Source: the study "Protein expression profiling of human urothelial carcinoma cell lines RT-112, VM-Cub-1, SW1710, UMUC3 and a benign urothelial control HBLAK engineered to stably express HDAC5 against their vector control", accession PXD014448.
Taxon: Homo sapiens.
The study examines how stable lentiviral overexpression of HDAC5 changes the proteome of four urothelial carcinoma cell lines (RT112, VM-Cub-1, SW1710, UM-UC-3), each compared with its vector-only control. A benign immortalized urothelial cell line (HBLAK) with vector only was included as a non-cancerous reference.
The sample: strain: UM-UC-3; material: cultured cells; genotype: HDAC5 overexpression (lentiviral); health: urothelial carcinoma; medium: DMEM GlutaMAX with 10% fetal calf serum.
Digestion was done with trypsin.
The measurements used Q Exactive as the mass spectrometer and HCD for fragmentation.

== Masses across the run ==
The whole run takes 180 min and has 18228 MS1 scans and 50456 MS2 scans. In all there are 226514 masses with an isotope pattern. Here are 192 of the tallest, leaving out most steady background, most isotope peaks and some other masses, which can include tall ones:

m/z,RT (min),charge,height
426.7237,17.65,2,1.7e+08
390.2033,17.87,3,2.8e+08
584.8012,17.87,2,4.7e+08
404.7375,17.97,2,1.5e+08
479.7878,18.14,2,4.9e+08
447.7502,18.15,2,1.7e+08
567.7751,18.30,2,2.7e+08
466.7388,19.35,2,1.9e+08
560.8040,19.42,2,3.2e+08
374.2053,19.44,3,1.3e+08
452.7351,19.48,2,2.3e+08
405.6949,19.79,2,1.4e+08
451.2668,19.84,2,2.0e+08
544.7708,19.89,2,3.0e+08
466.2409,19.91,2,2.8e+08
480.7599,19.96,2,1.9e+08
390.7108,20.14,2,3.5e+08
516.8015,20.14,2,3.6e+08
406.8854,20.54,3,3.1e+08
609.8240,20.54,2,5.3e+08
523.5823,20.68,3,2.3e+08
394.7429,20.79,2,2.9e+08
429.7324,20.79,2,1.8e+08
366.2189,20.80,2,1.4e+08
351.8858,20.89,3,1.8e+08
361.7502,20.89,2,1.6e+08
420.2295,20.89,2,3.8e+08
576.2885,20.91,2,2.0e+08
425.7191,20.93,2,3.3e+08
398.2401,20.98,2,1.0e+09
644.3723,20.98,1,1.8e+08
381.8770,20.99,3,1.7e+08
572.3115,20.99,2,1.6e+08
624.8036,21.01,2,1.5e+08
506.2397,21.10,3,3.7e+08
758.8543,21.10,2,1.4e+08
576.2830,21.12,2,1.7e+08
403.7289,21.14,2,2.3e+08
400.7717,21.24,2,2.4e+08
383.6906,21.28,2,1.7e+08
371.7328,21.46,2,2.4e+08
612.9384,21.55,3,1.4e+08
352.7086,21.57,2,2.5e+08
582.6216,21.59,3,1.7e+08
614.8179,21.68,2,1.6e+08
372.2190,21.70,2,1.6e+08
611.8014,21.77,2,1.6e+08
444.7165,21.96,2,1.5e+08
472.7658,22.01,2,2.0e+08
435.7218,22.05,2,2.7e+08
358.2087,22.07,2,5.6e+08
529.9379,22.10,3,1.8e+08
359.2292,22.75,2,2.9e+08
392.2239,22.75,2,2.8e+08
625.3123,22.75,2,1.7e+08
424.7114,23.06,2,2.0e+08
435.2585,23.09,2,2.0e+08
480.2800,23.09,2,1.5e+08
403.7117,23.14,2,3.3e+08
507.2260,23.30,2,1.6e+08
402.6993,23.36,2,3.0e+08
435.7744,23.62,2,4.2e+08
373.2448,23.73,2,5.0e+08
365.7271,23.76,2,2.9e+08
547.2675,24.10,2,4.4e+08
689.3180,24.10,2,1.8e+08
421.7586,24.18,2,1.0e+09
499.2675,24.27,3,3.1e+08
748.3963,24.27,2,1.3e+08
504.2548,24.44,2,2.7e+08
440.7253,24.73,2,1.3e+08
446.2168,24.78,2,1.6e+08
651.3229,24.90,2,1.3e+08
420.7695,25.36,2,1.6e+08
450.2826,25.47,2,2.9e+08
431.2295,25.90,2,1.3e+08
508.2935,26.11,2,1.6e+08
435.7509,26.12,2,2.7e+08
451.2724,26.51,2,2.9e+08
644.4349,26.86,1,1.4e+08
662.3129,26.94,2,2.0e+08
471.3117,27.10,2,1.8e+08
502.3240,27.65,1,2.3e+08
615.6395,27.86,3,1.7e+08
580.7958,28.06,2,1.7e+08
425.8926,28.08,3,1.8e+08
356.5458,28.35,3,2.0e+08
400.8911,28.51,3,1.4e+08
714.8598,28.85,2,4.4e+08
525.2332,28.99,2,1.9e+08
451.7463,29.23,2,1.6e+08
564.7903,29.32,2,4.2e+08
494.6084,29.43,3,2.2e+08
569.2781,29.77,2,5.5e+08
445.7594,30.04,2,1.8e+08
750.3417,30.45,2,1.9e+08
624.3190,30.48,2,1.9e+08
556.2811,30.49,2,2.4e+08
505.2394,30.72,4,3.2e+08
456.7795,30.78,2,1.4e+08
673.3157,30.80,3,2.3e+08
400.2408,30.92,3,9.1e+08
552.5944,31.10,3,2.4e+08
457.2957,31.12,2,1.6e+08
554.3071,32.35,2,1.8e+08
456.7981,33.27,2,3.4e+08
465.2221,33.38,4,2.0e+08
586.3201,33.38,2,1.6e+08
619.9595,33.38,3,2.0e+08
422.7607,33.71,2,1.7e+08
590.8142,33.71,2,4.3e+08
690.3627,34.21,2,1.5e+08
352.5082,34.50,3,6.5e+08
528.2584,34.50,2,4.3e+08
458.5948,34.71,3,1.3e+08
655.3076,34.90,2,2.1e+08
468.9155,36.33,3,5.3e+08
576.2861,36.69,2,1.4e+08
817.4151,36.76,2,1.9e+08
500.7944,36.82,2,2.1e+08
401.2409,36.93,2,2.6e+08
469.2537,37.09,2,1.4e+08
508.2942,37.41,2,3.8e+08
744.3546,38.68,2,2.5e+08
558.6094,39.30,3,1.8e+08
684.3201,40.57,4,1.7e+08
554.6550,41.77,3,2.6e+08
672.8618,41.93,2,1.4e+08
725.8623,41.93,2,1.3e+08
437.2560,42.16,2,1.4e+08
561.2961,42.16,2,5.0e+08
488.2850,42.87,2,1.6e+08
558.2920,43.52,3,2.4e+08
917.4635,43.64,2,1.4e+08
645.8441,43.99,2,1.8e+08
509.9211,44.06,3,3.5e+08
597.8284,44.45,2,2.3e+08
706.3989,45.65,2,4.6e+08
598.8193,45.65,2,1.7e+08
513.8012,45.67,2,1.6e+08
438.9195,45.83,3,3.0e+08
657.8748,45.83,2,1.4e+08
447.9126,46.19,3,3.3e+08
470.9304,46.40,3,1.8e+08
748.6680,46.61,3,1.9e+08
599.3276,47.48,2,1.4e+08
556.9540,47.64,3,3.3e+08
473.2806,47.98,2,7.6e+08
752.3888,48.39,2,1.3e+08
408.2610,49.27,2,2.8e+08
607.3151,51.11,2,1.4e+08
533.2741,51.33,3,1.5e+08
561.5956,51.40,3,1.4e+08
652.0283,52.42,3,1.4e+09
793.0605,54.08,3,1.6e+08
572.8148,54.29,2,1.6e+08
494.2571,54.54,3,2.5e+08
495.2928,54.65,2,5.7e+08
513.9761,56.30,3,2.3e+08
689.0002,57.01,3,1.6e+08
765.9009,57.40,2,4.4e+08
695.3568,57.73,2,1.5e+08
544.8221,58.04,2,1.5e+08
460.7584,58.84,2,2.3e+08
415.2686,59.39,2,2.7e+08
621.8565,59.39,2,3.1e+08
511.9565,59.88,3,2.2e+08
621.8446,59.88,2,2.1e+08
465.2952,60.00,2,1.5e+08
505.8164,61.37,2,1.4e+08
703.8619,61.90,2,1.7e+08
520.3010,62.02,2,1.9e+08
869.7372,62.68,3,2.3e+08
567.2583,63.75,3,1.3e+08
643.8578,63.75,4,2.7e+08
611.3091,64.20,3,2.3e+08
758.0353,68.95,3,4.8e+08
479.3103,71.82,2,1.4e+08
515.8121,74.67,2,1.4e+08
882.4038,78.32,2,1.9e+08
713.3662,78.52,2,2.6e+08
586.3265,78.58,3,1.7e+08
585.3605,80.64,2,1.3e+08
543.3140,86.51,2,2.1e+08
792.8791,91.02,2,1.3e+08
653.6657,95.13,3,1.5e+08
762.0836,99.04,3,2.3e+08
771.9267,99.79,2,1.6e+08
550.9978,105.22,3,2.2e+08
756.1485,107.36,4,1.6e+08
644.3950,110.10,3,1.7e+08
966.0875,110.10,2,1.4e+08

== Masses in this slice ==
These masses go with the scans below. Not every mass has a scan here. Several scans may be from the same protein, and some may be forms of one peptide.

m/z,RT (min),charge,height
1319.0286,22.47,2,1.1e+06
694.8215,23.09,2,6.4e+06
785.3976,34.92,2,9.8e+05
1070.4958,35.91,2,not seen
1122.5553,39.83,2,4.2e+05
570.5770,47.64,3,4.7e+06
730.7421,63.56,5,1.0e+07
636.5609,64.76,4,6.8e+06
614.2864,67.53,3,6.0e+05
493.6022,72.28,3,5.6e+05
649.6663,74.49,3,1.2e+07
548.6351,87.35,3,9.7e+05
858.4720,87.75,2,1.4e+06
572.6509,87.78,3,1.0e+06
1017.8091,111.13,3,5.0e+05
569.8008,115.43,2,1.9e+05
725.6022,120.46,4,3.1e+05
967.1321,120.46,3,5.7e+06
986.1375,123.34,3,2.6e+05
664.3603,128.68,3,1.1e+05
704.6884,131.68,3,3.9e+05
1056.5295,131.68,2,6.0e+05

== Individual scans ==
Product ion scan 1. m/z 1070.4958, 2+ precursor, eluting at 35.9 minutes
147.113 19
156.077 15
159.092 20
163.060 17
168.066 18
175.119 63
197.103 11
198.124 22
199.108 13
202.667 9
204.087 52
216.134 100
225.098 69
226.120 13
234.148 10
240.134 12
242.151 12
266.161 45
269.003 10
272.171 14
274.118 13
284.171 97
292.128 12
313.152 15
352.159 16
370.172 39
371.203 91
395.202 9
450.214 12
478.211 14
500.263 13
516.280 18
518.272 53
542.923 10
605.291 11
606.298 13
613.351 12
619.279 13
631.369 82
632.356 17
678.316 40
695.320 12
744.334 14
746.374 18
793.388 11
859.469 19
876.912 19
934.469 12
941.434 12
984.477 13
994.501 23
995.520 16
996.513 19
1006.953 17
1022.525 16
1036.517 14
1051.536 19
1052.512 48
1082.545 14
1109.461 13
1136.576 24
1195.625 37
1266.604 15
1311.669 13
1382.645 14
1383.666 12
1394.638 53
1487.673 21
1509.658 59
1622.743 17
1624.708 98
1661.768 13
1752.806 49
Top candidate: GDSKKDDEENYLDLFSHK
Certainty: 99%
Interpreted peaks:
* 1624.708 = y13
* 284.171 = y2
* 371.203 = y3
* 1509.658 = b13
* 518.272 = y4
* 1394.638 = y11
* 1752.806 = y14
* 266.161 = y2-H2O
* 370.172 = b4-H2O
* 1136.576 = y9
* 859.469 = y7
* 876.912 = y14²⁺
* 147.113 = y1
* 746.374 = y6
* 516.280 = b5
* 1622.743 = b14
* 1022.525 = y8
* 500.263 = y4-H2O
* 984.477 = y16²⁺
* 613.351 = y5-H2O

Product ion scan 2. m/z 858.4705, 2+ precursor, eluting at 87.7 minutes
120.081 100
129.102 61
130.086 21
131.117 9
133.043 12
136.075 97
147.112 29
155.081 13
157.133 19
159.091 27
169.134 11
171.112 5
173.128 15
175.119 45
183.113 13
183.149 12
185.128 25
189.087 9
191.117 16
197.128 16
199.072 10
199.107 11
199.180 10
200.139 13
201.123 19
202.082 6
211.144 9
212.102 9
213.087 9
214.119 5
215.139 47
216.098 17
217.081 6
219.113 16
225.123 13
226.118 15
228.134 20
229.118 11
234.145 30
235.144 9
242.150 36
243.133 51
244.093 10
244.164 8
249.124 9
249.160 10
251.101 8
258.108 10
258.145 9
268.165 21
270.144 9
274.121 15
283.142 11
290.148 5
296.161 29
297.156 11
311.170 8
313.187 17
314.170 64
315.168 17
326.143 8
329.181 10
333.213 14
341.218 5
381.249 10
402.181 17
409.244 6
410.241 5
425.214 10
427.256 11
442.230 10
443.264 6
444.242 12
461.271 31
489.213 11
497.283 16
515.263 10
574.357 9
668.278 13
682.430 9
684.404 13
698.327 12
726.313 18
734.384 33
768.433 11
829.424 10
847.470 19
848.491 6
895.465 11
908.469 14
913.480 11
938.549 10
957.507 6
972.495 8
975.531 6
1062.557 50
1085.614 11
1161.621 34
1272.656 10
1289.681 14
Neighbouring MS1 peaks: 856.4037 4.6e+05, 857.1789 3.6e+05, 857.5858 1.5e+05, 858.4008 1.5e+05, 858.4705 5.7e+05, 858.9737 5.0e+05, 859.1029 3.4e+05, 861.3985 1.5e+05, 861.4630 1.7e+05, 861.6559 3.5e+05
Top candidate: ELALQVSQIC[Carbamidomethyl]IQVSK
Certainty: 99%
Interpreted peaks:
* 314.170 = b3
* 129.102 = y1-H2O
* 243.133 = b2
* 1062.557 = y9
* 215.139 = a2
* 1161.621 = y10
* 734.384 = y6
* 461.271 = y4
* 234.145 = y2
* 296.161 = b3-H2O
* 147.112 = y1
* 130.086 = y1-NH3
* 847.470 = y7
* 315.168 = int(QVS)
* 402.181 = int(QIC[Carbamidomethyl])
* 313.187 = int(ALQ)
* 333.213 = y3
* 1289.681 = y11
* 225.123 = b2-H2O
* 133.043 = immonium C(cam)
* 444.242 = y4-NH3
* 427.256 = b4
* 489.213 = int(SQIC[Carbamidomethyl])
* 297.156 = int(QVS-H2O)
* 515.263 = int(QIC[Carbamidomethyl]I)
* 329.181 = int(SQI)
* 1272.656 = y11-NH3
* 574.357 = y5
* 311.170 = int(SQI-H2O)
* 975.531 = y8
* 443.264 = y4-H2O
* 957.507 = y8-H2O
* 409.244 = b4-H2O
* 341.218 = int(LQV)

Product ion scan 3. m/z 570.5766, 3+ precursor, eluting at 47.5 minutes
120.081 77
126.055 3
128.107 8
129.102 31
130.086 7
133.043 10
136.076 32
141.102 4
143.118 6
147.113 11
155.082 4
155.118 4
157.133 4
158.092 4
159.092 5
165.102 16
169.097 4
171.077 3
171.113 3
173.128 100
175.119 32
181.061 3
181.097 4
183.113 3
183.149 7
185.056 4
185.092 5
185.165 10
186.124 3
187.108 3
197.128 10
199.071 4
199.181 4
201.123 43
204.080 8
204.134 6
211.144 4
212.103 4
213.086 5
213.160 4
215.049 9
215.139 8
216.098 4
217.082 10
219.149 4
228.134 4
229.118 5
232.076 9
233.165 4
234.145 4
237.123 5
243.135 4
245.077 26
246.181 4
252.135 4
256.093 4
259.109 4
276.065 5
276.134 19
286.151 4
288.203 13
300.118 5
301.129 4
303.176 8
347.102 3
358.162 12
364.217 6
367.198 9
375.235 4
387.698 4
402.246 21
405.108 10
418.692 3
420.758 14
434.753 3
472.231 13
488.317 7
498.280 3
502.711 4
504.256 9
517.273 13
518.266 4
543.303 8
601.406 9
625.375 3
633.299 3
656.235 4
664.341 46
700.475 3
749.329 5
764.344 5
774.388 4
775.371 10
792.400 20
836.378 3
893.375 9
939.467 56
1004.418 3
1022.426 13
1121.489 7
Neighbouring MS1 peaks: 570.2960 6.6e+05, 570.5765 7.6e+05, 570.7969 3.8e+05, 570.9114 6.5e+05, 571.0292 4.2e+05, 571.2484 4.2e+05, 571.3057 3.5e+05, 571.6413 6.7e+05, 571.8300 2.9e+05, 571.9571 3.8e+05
Top candidate: AC[Carbamidomethyl]DELVEEMEHYGK
Certainty: 90%
Interpreted peaks:
* 136.076 = immonium Y
* 129.102 = y1-H2O
* 1022.426 = y8
* 147.113 = y1
* 133.043 = immonium C(cam)
* 232.076 = b2
* 504.256 = y4
* 893.375 = y7
* 367.198 = y3
* 204.080 = a2
* 130.086 = y1-NH3
* 1121.489 = y9
* 204.134 = y2
* 764.344 = y6
* 502.711 = y8-H2O²⁺
* 187.108 = y2-NH3
* 1004.418 = y8-H2O
* 633.299 = y5
* 347.102 = b3
* 186.124 = y2-H2O
Probable co-eluting peptide: TVFQFDVQR [z=2] - y1 175.119, b2 201.123, y2 303.176, y3 402.246, y4 517.273, y5 664.341, y6 792.400, y7 939.467

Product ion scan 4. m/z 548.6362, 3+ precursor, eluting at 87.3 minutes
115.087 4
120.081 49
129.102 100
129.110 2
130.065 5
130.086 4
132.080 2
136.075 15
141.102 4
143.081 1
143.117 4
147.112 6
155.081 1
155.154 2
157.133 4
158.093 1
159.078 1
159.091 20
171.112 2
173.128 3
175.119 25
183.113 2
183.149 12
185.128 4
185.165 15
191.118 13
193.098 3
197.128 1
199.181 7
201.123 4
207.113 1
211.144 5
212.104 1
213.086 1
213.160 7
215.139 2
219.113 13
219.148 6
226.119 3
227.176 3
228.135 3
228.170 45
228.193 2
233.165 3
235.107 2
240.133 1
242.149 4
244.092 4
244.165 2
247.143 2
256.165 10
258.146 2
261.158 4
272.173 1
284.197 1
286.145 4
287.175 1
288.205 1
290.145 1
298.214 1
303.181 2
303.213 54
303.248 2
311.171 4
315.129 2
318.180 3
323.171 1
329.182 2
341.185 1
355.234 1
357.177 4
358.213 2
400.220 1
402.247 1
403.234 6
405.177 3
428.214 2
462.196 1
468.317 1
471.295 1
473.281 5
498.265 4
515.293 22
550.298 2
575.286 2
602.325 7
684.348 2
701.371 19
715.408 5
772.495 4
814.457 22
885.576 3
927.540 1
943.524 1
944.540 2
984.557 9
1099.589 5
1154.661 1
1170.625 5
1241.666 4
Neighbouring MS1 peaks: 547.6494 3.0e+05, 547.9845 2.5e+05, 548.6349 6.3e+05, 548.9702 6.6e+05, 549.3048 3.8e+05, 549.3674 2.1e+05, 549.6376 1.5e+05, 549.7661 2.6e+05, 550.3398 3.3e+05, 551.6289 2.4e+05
Top candidate: [Carbamidomethyl]-VVFAADGILWPDKR
Certainty: 70%
Interpreted peaks:
* 129.102 = a1
* 303.213 = y2
* 120.081 = immonium F
* 228.170 = a2
* 175.119 = y1
* 515.293 = y4
* 814.457 = y6
* 159.091 = immonium W
* 701.371 = y5
* 219.113 = int(FA)
* 191.118 = int(FA-CO)
* 256.165 = b2
* 984.557 = y8
* 199.181 = int(IL-CO)
* 403.234 = b3
* 219.148 = int(VF-CO)
* 1099.589 = y9
* 1170.625 = y10
* 143.117 = int(GI-CO)
* 244.092 = int(ADG)
* 357.177 = int(ADGI)
* 115.087 = int(AA-CO)
* 498.265 = y4-NH3
* 1241.666 = y11
* 227.176 = int(IL)
* 405.177 = int(FAAD)
* 318.180 = int(VFA)
* 315.129 = int(AADG)
* 550.298 = y9²⁺
* 247.143 = int(VF)
* 684.348 = y5-NH3
* 171.112 = int(GI)
* 143.081 = int(AA)
* 213.086 = int(PD)
* 943.524 = b9
* 927.540 = y7
* 284.197 = int(GIL)
* 158.093 = y1-NH3

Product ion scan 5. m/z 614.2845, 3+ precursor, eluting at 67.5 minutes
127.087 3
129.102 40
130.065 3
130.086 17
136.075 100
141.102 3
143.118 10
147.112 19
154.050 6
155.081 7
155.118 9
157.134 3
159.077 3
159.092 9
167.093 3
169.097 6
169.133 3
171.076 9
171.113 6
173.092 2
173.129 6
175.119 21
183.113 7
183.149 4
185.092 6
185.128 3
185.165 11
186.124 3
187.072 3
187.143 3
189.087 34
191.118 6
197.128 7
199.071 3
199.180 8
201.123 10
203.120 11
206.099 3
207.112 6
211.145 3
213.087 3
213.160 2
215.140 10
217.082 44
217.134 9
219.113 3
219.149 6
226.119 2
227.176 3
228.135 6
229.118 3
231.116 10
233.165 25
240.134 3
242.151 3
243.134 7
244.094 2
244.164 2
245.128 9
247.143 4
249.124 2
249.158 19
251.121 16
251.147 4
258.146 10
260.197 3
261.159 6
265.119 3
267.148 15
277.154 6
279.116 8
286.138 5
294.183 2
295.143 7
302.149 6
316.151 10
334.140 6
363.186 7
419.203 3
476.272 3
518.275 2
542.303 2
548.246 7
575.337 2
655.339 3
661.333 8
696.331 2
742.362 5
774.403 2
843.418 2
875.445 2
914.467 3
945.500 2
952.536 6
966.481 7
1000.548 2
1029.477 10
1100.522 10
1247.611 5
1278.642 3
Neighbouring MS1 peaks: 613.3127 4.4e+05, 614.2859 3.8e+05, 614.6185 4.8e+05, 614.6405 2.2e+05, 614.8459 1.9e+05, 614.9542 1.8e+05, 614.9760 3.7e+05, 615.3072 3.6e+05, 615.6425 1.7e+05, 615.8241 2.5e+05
Top candidate: SEVMFFADATSHLEEK
Certainty: 99%
Interpreted peaks:
* 217.082 = b2
* 129.102 = y1-H2O
* 189.087 = a2
* 147.112 = y1
* 130.086 = y1-NH3
* 316.151 = b3
* 1029.477 = y9
* 1100.522 = y10
* 258.146 = y2-H2O
* 334.140 = int(FAD)
* 742.362 = y6
* 1247.611 = y11
* 199.071 = b2-H2O
* 914.467 = y8
* 655.339 = y5
* 843.418 = y7
* 518.275 = y4

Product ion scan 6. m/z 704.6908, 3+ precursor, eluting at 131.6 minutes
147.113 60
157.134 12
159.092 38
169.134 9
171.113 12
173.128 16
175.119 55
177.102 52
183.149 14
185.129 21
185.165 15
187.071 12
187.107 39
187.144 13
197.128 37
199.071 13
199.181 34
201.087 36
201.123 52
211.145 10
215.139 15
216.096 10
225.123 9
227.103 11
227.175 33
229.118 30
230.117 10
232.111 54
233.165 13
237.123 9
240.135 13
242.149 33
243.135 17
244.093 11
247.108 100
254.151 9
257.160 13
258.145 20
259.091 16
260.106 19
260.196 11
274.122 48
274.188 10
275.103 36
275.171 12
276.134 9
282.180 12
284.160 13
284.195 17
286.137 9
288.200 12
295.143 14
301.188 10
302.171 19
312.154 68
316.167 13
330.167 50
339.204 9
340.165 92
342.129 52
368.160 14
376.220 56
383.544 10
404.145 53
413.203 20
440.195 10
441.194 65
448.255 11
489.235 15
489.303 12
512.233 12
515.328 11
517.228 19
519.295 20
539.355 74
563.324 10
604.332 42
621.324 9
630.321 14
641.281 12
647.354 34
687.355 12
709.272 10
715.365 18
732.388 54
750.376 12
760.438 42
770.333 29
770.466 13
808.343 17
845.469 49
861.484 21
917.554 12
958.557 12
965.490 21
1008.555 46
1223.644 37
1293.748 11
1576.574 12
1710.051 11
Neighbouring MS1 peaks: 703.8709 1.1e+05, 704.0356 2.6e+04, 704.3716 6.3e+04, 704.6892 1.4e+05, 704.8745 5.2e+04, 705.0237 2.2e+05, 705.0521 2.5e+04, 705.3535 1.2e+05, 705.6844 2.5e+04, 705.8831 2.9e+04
Top candidate: [Gln->pyro-Glu]-QYEILC[Carbamidomethyl]VSQFTLQC[Carbamidomethyl]VLK
Certainty: 99%
Interpreted peaks:
* 247.108 = a2
* 147.113 = y1
* 404.145 = b3
* 1008.555 = y8
* 760.438 = y6
* 1223.644 = y10
* 275.103 = b2
* 647.354 = y5
* 861.484 = y7
* 519.295 = y4
* 517.228 = b4
* 489.235 = a4
* 260.196 = y2

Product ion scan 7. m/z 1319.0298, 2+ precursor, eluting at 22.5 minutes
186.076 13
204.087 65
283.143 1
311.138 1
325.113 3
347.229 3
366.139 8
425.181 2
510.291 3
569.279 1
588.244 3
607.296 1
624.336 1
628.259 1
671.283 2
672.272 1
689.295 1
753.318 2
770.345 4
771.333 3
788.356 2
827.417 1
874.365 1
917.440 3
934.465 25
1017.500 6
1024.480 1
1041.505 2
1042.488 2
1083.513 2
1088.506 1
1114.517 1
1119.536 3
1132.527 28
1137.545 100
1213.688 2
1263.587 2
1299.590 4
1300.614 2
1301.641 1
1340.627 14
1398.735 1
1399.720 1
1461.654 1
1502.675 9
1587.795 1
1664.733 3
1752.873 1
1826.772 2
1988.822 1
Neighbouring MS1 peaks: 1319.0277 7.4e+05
Top candidate: YFN[Glycan:HexNAc2Hex8]YTVK
Certainty: 90%
Interpreted peaks:
* 1137.545 = Y1
* 204.087 = ox HexNAc
* 934.465 = Y0
* 1340.627 = Y2
* 186.076 = ox HexNAc-H2O
* 1502.675 = Y3
* 366.139 = ox HexHexNAc
* 770.345 = b6-H2O
* 1664.733 = Y4
* 588.244 = b4
* 771.333 = b6-NH3
* 347.229 = y3
* 510.291 = y4
* 1826.772 = Y5
* 788.356 = b6
* 671.283 = b5-H2O
* 425.181 = b3
* 689.295 = b5
* 283.143 = a2
* 569.279 = Y1²⁺
* 672.272 = b5-NH3
* 311.138 = b2
* 624.336 = y5

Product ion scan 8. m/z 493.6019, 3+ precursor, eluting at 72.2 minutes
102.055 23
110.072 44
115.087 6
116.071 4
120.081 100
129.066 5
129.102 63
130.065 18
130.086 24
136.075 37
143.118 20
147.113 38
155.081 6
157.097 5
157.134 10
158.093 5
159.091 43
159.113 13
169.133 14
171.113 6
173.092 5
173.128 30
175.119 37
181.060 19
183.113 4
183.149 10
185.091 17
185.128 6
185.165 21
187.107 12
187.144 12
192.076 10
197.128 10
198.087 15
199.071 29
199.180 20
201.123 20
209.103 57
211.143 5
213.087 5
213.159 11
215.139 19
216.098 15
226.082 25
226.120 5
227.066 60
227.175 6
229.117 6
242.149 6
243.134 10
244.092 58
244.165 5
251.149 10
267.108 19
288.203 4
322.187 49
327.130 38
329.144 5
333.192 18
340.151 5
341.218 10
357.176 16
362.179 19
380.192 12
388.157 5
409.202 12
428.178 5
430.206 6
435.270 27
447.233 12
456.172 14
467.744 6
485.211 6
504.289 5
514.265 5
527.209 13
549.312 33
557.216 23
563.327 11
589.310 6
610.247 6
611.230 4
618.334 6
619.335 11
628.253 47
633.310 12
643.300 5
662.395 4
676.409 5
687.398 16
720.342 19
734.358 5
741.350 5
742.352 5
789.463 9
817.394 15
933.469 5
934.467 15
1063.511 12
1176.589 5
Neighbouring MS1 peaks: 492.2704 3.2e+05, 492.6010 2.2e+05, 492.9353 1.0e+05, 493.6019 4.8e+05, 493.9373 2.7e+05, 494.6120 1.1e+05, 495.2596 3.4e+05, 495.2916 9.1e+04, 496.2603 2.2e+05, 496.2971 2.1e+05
Top candidate: AHLLNIPSWNWK
Certainty: 99%
Interpreted peaks:
* 129.102 = y1-H2O
* 209.103 = b2
* 322.187 = b3
* 110.072 = immonium H
* 159.091 = immonium W
* 147.113 = y1
* 549.312 = b5
* 435.270 = b4
* 130.086 = y1-NH3
* 720.342 = y5
* 333.192 = y2
* 817.394 = y6
* 409.202 = y6²⁺
* 633.310 = y4
* 447.233 = y3
* 341.218 = int(LLN)
* 430.206 = y3-NH3
* 485.211 = int(PSWN)
* 388.157 = int(SWN)
* 662.395 = b6

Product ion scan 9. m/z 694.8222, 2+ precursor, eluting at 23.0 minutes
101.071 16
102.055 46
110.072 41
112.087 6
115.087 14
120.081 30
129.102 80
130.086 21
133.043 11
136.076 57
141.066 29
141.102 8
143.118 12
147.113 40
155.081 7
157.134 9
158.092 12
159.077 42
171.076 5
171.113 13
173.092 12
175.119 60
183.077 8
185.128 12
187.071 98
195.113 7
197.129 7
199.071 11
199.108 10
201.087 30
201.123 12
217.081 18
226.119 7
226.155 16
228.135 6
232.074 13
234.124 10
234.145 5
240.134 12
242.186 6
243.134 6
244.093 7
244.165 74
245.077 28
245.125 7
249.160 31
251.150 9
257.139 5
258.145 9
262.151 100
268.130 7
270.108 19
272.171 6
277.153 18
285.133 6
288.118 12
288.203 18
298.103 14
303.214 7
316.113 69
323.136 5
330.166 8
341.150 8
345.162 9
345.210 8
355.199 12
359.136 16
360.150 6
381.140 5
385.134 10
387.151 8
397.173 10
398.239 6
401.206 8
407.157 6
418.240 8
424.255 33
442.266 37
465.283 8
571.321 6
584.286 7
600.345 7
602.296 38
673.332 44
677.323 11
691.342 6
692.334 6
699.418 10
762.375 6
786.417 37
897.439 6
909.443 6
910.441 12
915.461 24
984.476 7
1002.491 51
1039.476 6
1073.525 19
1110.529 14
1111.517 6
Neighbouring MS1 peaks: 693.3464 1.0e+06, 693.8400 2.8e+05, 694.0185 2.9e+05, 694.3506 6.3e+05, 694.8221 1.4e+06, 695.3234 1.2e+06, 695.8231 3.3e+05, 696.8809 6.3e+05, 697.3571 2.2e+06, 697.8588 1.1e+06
Top candidate: ADEASELAC[Carbamidomethyl]PTPK
Certainty: 99%
Interpreted peaks:
* 187.071 = b2
* 129.102 = y1-H2O
* 244.165 = y2
* 316.113 = b3
* 1002.491 = y9
* 102.055 = immonium E
* 673.332 = y6
* 159.077 = a2
* 147.113 = y1
* 602.296 = y5
* 786.417 = y7
* 442.266 = y4
* 424.255 = y4-H2O
* 915.461 = y8
* 130.086 = y1-NH3
* 1073.525 = y10
* 226.155 = y2-H2O
* 359.136 = int(C[Carbamidomethyl]PT)
* 298.103 = b3-H2O
* 288.118 = a3
* 133.043 = immonium C(cam)
* 330.166 = int(SEL)
* 401.206 = int(ASEL)
* 387.151 = b4
* 345.210 = y3
* 984.476 = y9-H2O
* 584.286 = y5-H2O

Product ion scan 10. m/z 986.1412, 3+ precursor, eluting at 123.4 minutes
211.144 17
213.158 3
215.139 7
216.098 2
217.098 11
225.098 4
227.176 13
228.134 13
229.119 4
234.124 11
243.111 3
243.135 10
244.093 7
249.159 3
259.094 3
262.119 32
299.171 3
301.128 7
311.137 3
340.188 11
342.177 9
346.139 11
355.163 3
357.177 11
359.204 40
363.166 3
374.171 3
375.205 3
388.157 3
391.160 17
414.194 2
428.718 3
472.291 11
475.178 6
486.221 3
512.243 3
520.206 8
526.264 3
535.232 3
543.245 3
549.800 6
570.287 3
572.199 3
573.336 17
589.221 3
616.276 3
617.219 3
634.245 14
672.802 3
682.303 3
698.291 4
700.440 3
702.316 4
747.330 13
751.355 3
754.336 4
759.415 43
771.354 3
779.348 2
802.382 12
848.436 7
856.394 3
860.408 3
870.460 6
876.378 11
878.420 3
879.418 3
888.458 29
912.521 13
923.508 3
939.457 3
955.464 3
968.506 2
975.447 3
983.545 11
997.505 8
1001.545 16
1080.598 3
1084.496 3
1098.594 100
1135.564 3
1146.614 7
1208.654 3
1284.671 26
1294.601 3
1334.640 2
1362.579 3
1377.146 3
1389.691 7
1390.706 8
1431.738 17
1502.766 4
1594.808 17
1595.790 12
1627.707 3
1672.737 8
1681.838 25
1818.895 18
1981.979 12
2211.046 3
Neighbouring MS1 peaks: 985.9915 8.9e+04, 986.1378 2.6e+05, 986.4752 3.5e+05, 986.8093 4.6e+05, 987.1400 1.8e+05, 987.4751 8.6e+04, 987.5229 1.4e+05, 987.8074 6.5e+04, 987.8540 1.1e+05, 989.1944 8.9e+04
Top candidate: [Carbamidomethyl]-FGEENIEVYHSYFWPLEWTIPSR
Certainty: 75%
Interpreted peaks:
* 1098.594 = y9
* 759.415 = y6
* 359.204 = y3
* 262.119 = b2
* 888.458 = y7
* 1284.671 = y10
* 1681.838 = y13
* 1818.895 = y14
* 1594.808 = y12
* 391.160 = b3
* 211.144 = int(PL)
* 1431.738 = y11
* 573.336 = y5
* 1001.545 = y8
* 634.245 = b5
* 228.134 = y4-NH3²⁺
* 747.330 = b6
* 1981.979 = y15
* 472.291 = y4
* 340.188 = int(PLE)
* 234.124 = a2
* 357.177 = int(ENI)
* 876.378 = b7
* 243.135 = int(IE)
* 342.177 = y3-NH3
* 520.206 = b4
* 1672.737 = b13
* 301.128 = int(YH)
* 244.093 = int(EN)
* 215.139 = int(TI)
* 549.800 = y9²⁺
* 225.098 = int(HS)
* 754.336 = b12-H2O²⁺
* 229.119 = int(EV)
* 259.094 = int(EE)
* 526.264 = int(WPLE)
* 975.447 = b8
* 486.221 = int(EENI)
* 311.137 = int(YF)
* 617.219 = b5-NH3
* 363.166 = a3
* 1362.579 = b11
* 672.802 = b11-H2O²⁺
* 535.232 = int(HSYF)
* 1080.598 = y9-H2O
* 216.098 = int(EN-CO)

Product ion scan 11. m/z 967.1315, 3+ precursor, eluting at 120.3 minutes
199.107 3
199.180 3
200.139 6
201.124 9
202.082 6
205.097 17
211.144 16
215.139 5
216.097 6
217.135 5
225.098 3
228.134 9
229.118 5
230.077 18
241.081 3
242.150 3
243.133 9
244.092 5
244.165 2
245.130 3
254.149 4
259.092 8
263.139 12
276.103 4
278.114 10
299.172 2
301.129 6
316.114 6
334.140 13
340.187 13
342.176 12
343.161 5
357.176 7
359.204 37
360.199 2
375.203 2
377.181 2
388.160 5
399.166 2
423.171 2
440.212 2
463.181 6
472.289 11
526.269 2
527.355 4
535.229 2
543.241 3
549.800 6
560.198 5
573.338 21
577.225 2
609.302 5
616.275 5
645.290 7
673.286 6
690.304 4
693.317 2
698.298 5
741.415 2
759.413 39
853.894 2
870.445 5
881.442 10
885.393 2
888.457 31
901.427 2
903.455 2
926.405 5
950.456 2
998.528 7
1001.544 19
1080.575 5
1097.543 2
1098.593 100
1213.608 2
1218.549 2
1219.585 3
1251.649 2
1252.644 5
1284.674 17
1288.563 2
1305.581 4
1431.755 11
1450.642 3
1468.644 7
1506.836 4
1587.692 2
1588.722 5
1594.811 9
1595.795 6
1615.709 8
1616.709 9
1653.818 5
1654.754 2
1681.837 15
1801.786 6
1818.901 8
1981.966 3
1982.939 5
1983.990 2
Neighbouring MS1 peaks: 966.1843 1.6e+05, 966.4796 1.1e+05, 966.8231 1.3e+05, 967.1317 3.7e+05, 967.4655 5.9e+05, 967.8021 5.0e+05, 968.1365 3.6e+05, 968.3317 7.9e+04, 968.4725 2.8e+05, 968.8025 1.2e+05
Top candidate: FGEENIEVYHSYFWPLEWTIPSR
Certainty: 99%
Interpreted peaks:
* 1098.593 = y9
* 759.413 = y6
* 359.204 = y3
* 888.457 = y7
* 573.338 = y5
* 1001.544 = y8
* 1284.674 = y10
* 205.097 = b2
* 211.144 = int(PL)
* 1681.837 = y13
* 340.187 = int(PLE)
* 334.140 = b3
* 342.176 = y3-NH3
* 263.139 = int(VY)
* 472.289 = y4
* 1431.755 = y11
* 1594.811 = y12
* 1616.709 = b13 iso1
* 243.133 = int(IE)
* 201.124 = int(EV-CO)
* 228.134 = y4-NH3²⁺
* 1615.709 = b13
* 259.092 = int(EE)
* 1818.901 = y14
* 357.176 = int(ENI)
* 1468.644 = b12
* 463.181 = b4
* 316.114 = int(GEE)
* 1801.786 = b14
* 301.129 = int(YH)
* 549.800 = y9²⁺
* 216.097 = int(EN-CO)
* 673.286 = b6-NH3
* 244.092 = int(EN)
* 229.118 = int(EV)
* 215.139 = int(TI)
* 388.160 = int(YHS)
* 1080.575 = y9-H2O
* 870.445 = y7-H2O
* 560.198 = b5-NH3
* 1305.581 = b11
* 690.304 = b6
* 241.081 = int(EE-H2O)
* 1450.642 = b12-H2O
* 1981.966 = y15
* 225.098 = int(HS)
* 577.225 = b5
* 901.427 = y14-NH3²⁺
* 1218.549 = b10
* 526.269 = int(WPLE)
* 741.415 = y6-H2O
* 535.229 = int(HSYF)
* 1288.563 = b11-NH3

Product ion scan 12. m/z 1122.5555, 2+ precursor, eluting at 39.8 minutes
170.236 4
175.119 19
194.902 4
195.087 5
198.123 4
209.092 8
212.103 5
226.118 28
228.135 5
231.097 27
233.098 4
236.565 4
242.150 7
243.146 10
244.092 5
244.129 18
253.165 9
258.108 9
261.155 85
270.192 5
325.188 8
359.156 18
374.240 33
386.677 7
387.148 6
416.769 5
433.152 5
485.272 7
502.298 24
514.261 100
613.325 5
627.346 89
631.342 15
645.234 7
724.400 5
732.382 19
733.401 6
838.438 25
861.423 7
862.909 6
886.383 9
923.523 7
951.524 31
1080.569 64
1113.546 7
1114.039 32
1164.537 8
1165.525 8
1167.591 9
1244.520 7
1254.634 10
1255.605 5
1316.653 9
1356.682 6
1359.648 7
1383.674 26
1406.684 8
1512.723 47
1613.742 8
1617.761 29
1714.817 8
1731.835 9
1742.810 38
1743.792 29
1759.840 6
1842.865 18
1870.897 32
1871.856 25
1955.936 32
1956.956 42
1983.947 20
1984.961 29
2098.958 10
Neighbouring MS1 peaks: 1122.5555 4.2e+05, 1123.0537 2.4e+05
Top candidate: IREDLPNLESSEETEQINK
Certainty: 99%
Interpreted peaks:
* 514.261 = b4
* 627.346 = b5
* 261.155 = y2
* 1080.569 = b9
* 1512.723 = b13
* 1742.810 = b15
* 374.240 = y3
* 1114.039 = parent-NH3²⁺
* 951.524 = b8
* 1984.961 = b17 iso1
* 1617.761 = y14
* 231.097 = int(ET)
* 1383.674 = b12
* 838.438 = b7
* 502.298 = y4
* 1983.947 = b17
* 732.382 = y6
* 244.129 = y2-NH3
* 359.156 = int(TEQ)
* 631.342 = y5
* 1254.634 = b11
* 243.146 = y2-H2O
* 258.108 = int(EQ)
* 1167.591 = b10
* 253.165 = b2-NH3
* 1164.537 = y10
* 1714.817 = a15
* 325.188 = int(LPN)
* 1113.546 = parent-H2O²⁺
* 242.150 = int(QI)
* 861.423 = y7
* 485.272 = y4-NH3
* 862.909 = b15-H2O²⁺
* 270.192 = b2
* 724.400 = b6
* 613.325 = y5-H2O
* 212.103 = int(PN)
* 228.135 = int(NL)

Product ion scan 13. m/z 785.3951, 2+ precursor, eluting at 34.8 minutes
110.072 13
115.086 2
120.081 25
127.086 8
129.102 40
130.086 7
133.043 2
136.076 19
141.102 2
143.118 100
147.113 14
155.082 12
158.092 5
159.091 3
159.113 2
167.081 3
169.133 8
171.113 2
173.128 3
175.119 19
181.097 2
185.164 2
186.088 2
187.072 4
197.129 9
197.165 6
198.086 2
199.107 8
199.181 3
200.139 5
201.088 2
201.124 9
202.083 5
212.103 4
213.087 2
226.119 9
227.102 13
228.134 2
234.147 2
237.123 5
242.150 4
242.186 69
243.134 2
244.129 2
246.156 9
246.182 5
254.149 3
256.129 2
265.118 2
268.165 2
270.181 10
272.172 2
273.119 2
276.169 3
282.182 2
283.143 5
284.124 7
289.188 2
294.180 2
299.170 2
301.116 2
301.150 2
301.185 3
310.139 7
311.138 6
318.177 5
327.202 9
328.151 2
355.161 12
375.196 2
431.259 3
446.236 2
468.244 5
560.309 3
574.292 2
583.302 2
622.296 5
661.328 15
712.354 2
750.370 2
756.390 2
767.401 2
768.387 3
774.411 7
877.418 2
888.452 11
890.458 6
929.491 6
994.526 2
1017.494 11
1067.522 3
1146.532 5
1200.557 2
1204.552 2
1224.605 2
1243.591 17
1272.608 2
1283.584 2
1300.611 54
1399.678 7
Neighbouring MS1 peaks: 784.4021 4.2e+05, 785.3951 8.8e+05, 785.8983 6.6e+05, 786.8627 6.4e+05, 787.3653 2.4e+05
Top candidate: [Carbamidomethyl]-IVGPEENLSQAEAR
Certainty: 85%
Interpreted peaks:
* 143.118 = a1
* 242.186 = a2
* 1300.611 = y12
* 175.119 = y1
* 1243.591 = y11
* 661.328 = y6
* 227.102 = int(PE)
* 155.082 = int(GP)
* 888.452 = y8
* 1017.494 = y9
* 270.181 = b2
* 201.124 = int(LS)
* 327.202 = b3
* 246.156 = y2
* 199.107 = int(PE-CO)
* 127.086 = int(GP-CO)
* 284.124 = int(GPE)
* 1399.678 = y13
* 774.411 = y7
* 158.092 = y1-NH3
* 200.139 = int(NL-CO)
* 622.296 = y11²⁺
* 1146.532 = y10
* 173.128 = int(LS-CO)
* 254.149 = int(VGP)
* 446.236 = y4
* 201.088 = int(AE)
* 171.113 = b1
* 375.196 = y3
* 1283.584 = y12-NH3
* 574.292 = y5
* 228.134 = int(NL)

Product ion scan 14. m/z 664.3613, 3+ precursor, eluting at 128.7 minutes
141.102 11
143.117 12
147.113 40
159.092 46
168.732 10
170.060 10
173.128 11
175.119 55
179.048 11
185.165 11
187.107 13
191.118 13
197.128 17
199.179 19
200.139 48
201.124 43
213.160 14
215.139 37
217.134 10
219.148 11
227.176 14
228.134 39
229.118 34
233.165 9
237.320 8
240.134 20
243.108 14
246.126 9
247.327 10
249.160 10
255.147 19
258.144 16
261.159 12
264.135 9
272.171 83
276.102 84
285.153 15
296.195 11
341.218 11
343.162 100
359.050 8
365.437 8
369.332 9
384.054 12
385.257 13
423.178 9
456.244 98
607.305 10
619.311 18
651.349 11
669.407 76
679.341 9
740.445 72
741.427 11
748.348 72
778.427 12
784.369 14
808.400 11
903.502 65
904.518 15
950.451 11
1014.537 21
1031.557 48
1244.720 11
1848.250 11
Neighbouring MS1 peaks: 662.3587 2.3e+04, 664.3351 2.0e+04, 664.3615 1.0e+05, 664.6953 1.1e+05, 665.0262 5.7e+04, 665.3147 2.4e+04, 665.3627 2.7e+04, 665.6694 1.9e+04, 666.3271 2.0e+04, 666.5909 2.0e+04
Top candidate: [Carbamidomethyl]-VADLYELVQYAGNIIPR
Certainty: 75%
Interpreted peaks:
* 343.162 = b3
* 456.244 = b4
* 272.171 = y2
* 669.407 = y6
* 740.445 = y7
* 748.348 = b6
* 903.502 = y8
* 175.119 = y1
* 200.139 = a2
* 1031.557 = y9
* 201.124 = int(DL-CO)
* 228.134 = b2
* 229.118 = int(DL)
* 1014.537 = y9-NH3
* 199.179 = int(II-CO)
* 255.147 = y2-NH3
* 619.311 = b5
* 285.153 = int(GNI)
* 213.160 = int(LV)
* 243.108 = int(AGN)
* 227.176 = int(II)
* 385.257 = y3
* 185.165 = int(LV-CO)
* 341.218 = int(LVQ)

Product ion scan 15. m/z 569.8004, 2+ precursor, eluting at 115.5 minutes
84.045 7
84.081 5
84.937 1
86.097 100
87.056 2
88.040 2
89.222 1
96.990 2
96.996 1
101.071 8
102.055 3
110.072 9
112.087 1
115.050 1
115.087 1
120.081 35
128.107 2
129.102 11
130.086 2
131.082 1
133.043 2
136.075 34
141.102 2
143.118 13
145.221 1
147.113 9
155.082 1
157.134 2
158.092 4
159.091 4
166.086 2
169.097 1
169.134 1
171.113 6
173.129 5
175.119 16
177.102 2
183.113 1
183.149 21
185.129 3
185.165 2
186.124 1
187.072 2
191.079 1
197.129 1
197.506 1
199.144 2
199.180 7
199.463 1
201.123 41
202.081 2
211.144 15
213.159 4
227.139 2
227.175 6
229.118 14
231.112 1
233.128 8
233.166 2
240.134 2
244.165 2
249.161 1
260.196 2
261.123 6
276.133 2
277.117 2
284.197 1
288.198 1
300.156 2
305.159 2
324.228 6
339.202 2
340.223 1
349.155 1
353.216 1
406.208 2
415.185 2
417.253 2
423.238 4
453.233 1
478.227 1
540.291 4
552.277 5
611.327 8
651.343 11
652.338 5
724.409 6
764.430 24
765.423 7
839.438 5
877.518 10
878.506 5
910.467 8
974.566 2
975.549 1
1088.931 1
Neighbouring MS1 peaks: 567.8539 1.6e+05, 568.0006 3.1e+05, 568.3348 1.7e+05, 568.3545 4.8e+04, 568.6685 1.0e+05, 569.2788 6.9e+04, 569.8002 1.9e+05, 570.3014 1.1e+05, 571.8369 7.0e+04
Top candidate: DLADIAAFFR
Certainty: 99%
Interpreted peaks:
* 86.097 = immonium L/I
* 201.123 = a2
* 120.081 = immonium F
* 175.119 = y1
* 229.118 = b2
* 910.467 = y8
* 611.327 = y5
* 724.409 = y6
* 652.338 = b7-H2O
* 839.438 = y7
* 158.092 = y1-NH3
* 540.291 = y4
* 185.129 = int(LA)
* 157.134 = int(LA-CO)
* 300.156 = b3
* 88.040 = a1
* 415.185 = b4
* 305.159 = y2-NH3
* 187.072 = int(AD)
* 112.087 = immonium R-NH3

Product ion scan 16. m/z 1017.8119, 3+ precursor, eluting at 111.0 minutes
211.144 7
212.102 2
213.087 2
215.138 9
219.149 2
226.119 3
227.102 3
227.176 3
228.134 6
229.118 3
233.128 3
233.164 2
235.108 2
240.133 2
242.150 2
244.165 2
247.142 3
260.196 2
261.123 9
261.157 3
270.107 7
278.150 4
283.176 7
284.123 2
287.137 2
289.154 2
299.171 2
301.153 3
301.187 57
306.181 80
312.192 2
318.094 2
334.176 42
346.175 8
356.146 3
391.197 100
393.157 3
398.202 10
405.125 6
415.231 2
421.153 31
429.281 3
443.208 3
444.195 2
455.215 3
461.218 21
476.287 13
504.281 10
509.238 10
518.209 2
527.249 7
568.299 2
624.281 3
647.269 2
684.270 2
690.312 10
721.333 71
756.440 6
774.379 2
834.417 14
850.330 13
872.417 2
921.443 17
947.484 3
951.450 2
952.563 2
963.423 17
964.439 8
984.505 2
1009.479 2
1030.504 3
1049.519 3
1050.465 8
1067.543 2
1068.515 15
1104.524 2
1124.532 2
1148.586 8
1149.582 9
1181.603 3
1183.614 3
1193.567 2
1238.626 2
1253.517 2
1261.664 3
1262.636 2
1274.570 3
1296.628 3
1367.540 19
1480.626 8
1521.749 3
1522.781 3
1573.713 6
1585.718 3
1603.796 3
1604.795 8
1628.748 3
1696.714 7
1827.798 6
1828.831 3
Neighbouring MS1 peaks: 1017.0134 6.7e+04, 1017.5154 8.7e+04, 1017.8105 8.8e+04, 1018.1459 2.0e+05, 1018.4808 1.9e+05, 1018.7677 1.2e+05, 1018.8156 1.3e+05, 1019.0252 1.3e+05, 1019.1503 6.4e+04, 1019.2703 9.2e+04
Top candidate: [Carbamidomethyl]-YLGIPGDKEYC[Carbamidomethyl]ISSDDLFSLPYC[Carbamidomethyl]PGK
Certainty: 75%
Interpreted peaks:
* 391.197 = b3
* 306.181 = a2
* 721.333 = y6
* 301.187 = y3
* 334.176 = b2
* 421.153 = int(PYC[Carbamidomethyl])
* 461.218 = y4
* 921.443 = y8
* 1068.515 = y9
* 834.417 = y7
* 476.287 = a4
* 398.202 = int(PGDK)
* 504.281 = b4
* 690.312 = int(PGDKEY)
* 261.123 = int(PY)
* 211.144 = int(IP)
* 527.249 = int(PGDKE)
* 270.107 = int(PGD)
* 283.176 = y3-H2O
* 405.125 = int(SSDD)
* 1274.570 = y22²⁺
* 1181.603 = y10
* 1585.718 = y14
* 233.128 = int(PY-CO)
* 301.153 = int(GDK)
* 624.281 = y5
* 261.157 = int(LF)
* 443.208 = y4-H2O
* 229.118 = int(DL)
* 1296.628 = y11
* 233.164 = int(LF-CO)
* 444.195 = y4-NH3
* 518.209 = int(PYC[Carbamidomethyl]P)
* 318.094 = int(SDD)
* 235.108 = int(FS)

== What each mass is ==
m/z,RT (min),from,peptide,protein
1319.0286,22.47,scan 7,YFN[Glycan:HexNAc2Hex8]YTVK,PLOD2
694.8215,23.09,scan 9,ADEASELAC[Carbamidomethyl]PTPK,FASN
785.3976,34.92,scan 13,[Carbamidomethyl]-IVGPEENLSQAEAR,PLOD2
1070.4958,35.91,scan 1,GDSKKDDEENYLDLFSHK,KHDRBS1
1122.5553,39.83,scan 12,IREDLPNLESSEETEQINK,VPS35
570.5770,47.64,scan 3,AC[Carbamidomethyl]DELVEEMEHYGK,PLOD2
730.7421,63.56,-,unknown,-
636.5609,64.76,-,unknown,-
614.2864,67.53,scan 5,SEVMFFADATSHLEEK,WDR3
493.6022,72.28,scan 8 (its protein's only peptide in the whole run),AHLLNIPSWNWK,KCNMA1 (rests on one peptide)
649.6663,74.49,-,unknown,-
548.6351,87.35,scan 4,[Carbamidomethyl]-VVFAADGILWPDKR (uncertain),"PLOD2, if the peptide is right"
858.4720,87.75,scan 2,ELALQVSQIC[Carbamidomethyl]IQVSK,DDX6
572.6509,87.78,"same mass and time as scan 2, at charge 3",ELALQVSQIC[Carbamidomethyl]IQVSK,DDX6
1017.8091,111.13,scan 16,[Carbamidomethyl]-YLGIPGDKEYC[Carbamidomethyl]ISSDDLFSLPYC[Carbamidomethyl]PGK (uncertain),"TXNRD1, if the peptide is right"
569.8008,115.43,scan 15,DLADIAAFFR,TRIO
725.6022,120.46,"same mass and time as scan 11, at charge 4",FGEENIEVYHSYFWPLEWTIPSR,TXNRD1
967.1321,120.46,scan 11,FGEENIEVYHSYFWPLEWTIPSR,TXNRD1
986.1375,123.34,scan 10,[Carbamidomethyl]-FGEENIEVYHSYFWPLEWTIPSR (uncertain),"TXNRD1, if the peptide is right"
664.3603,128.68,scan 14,[Carbamidomethyl]-VADLYELVQYAGNIIPR (uncertain),"VPS35, if the peptide is right"
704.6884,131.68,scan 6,[Gln->pyro-Glu]-QYEILC[Carbamidomethyl]VSQFTLQC[Carbamidomethyl]VLK,DTD1
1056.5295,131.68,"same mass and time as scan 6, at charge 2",[Gln->pyro-Glu]-QYEILC[Carbamidomethyl]VSQFTLQC[Carbamidomethyl]VLK,DTD1

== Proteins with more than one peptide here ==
- Scans 3, 7 and 13: 3 peptides of Procollagen-lysine,2-oxoglutarate 5-dioxygenase 2 (PLOD2, O00469). These scans cover residues 61-67, 359-372 and 575-588 of its 737 residues. Scan 4 may belong here too.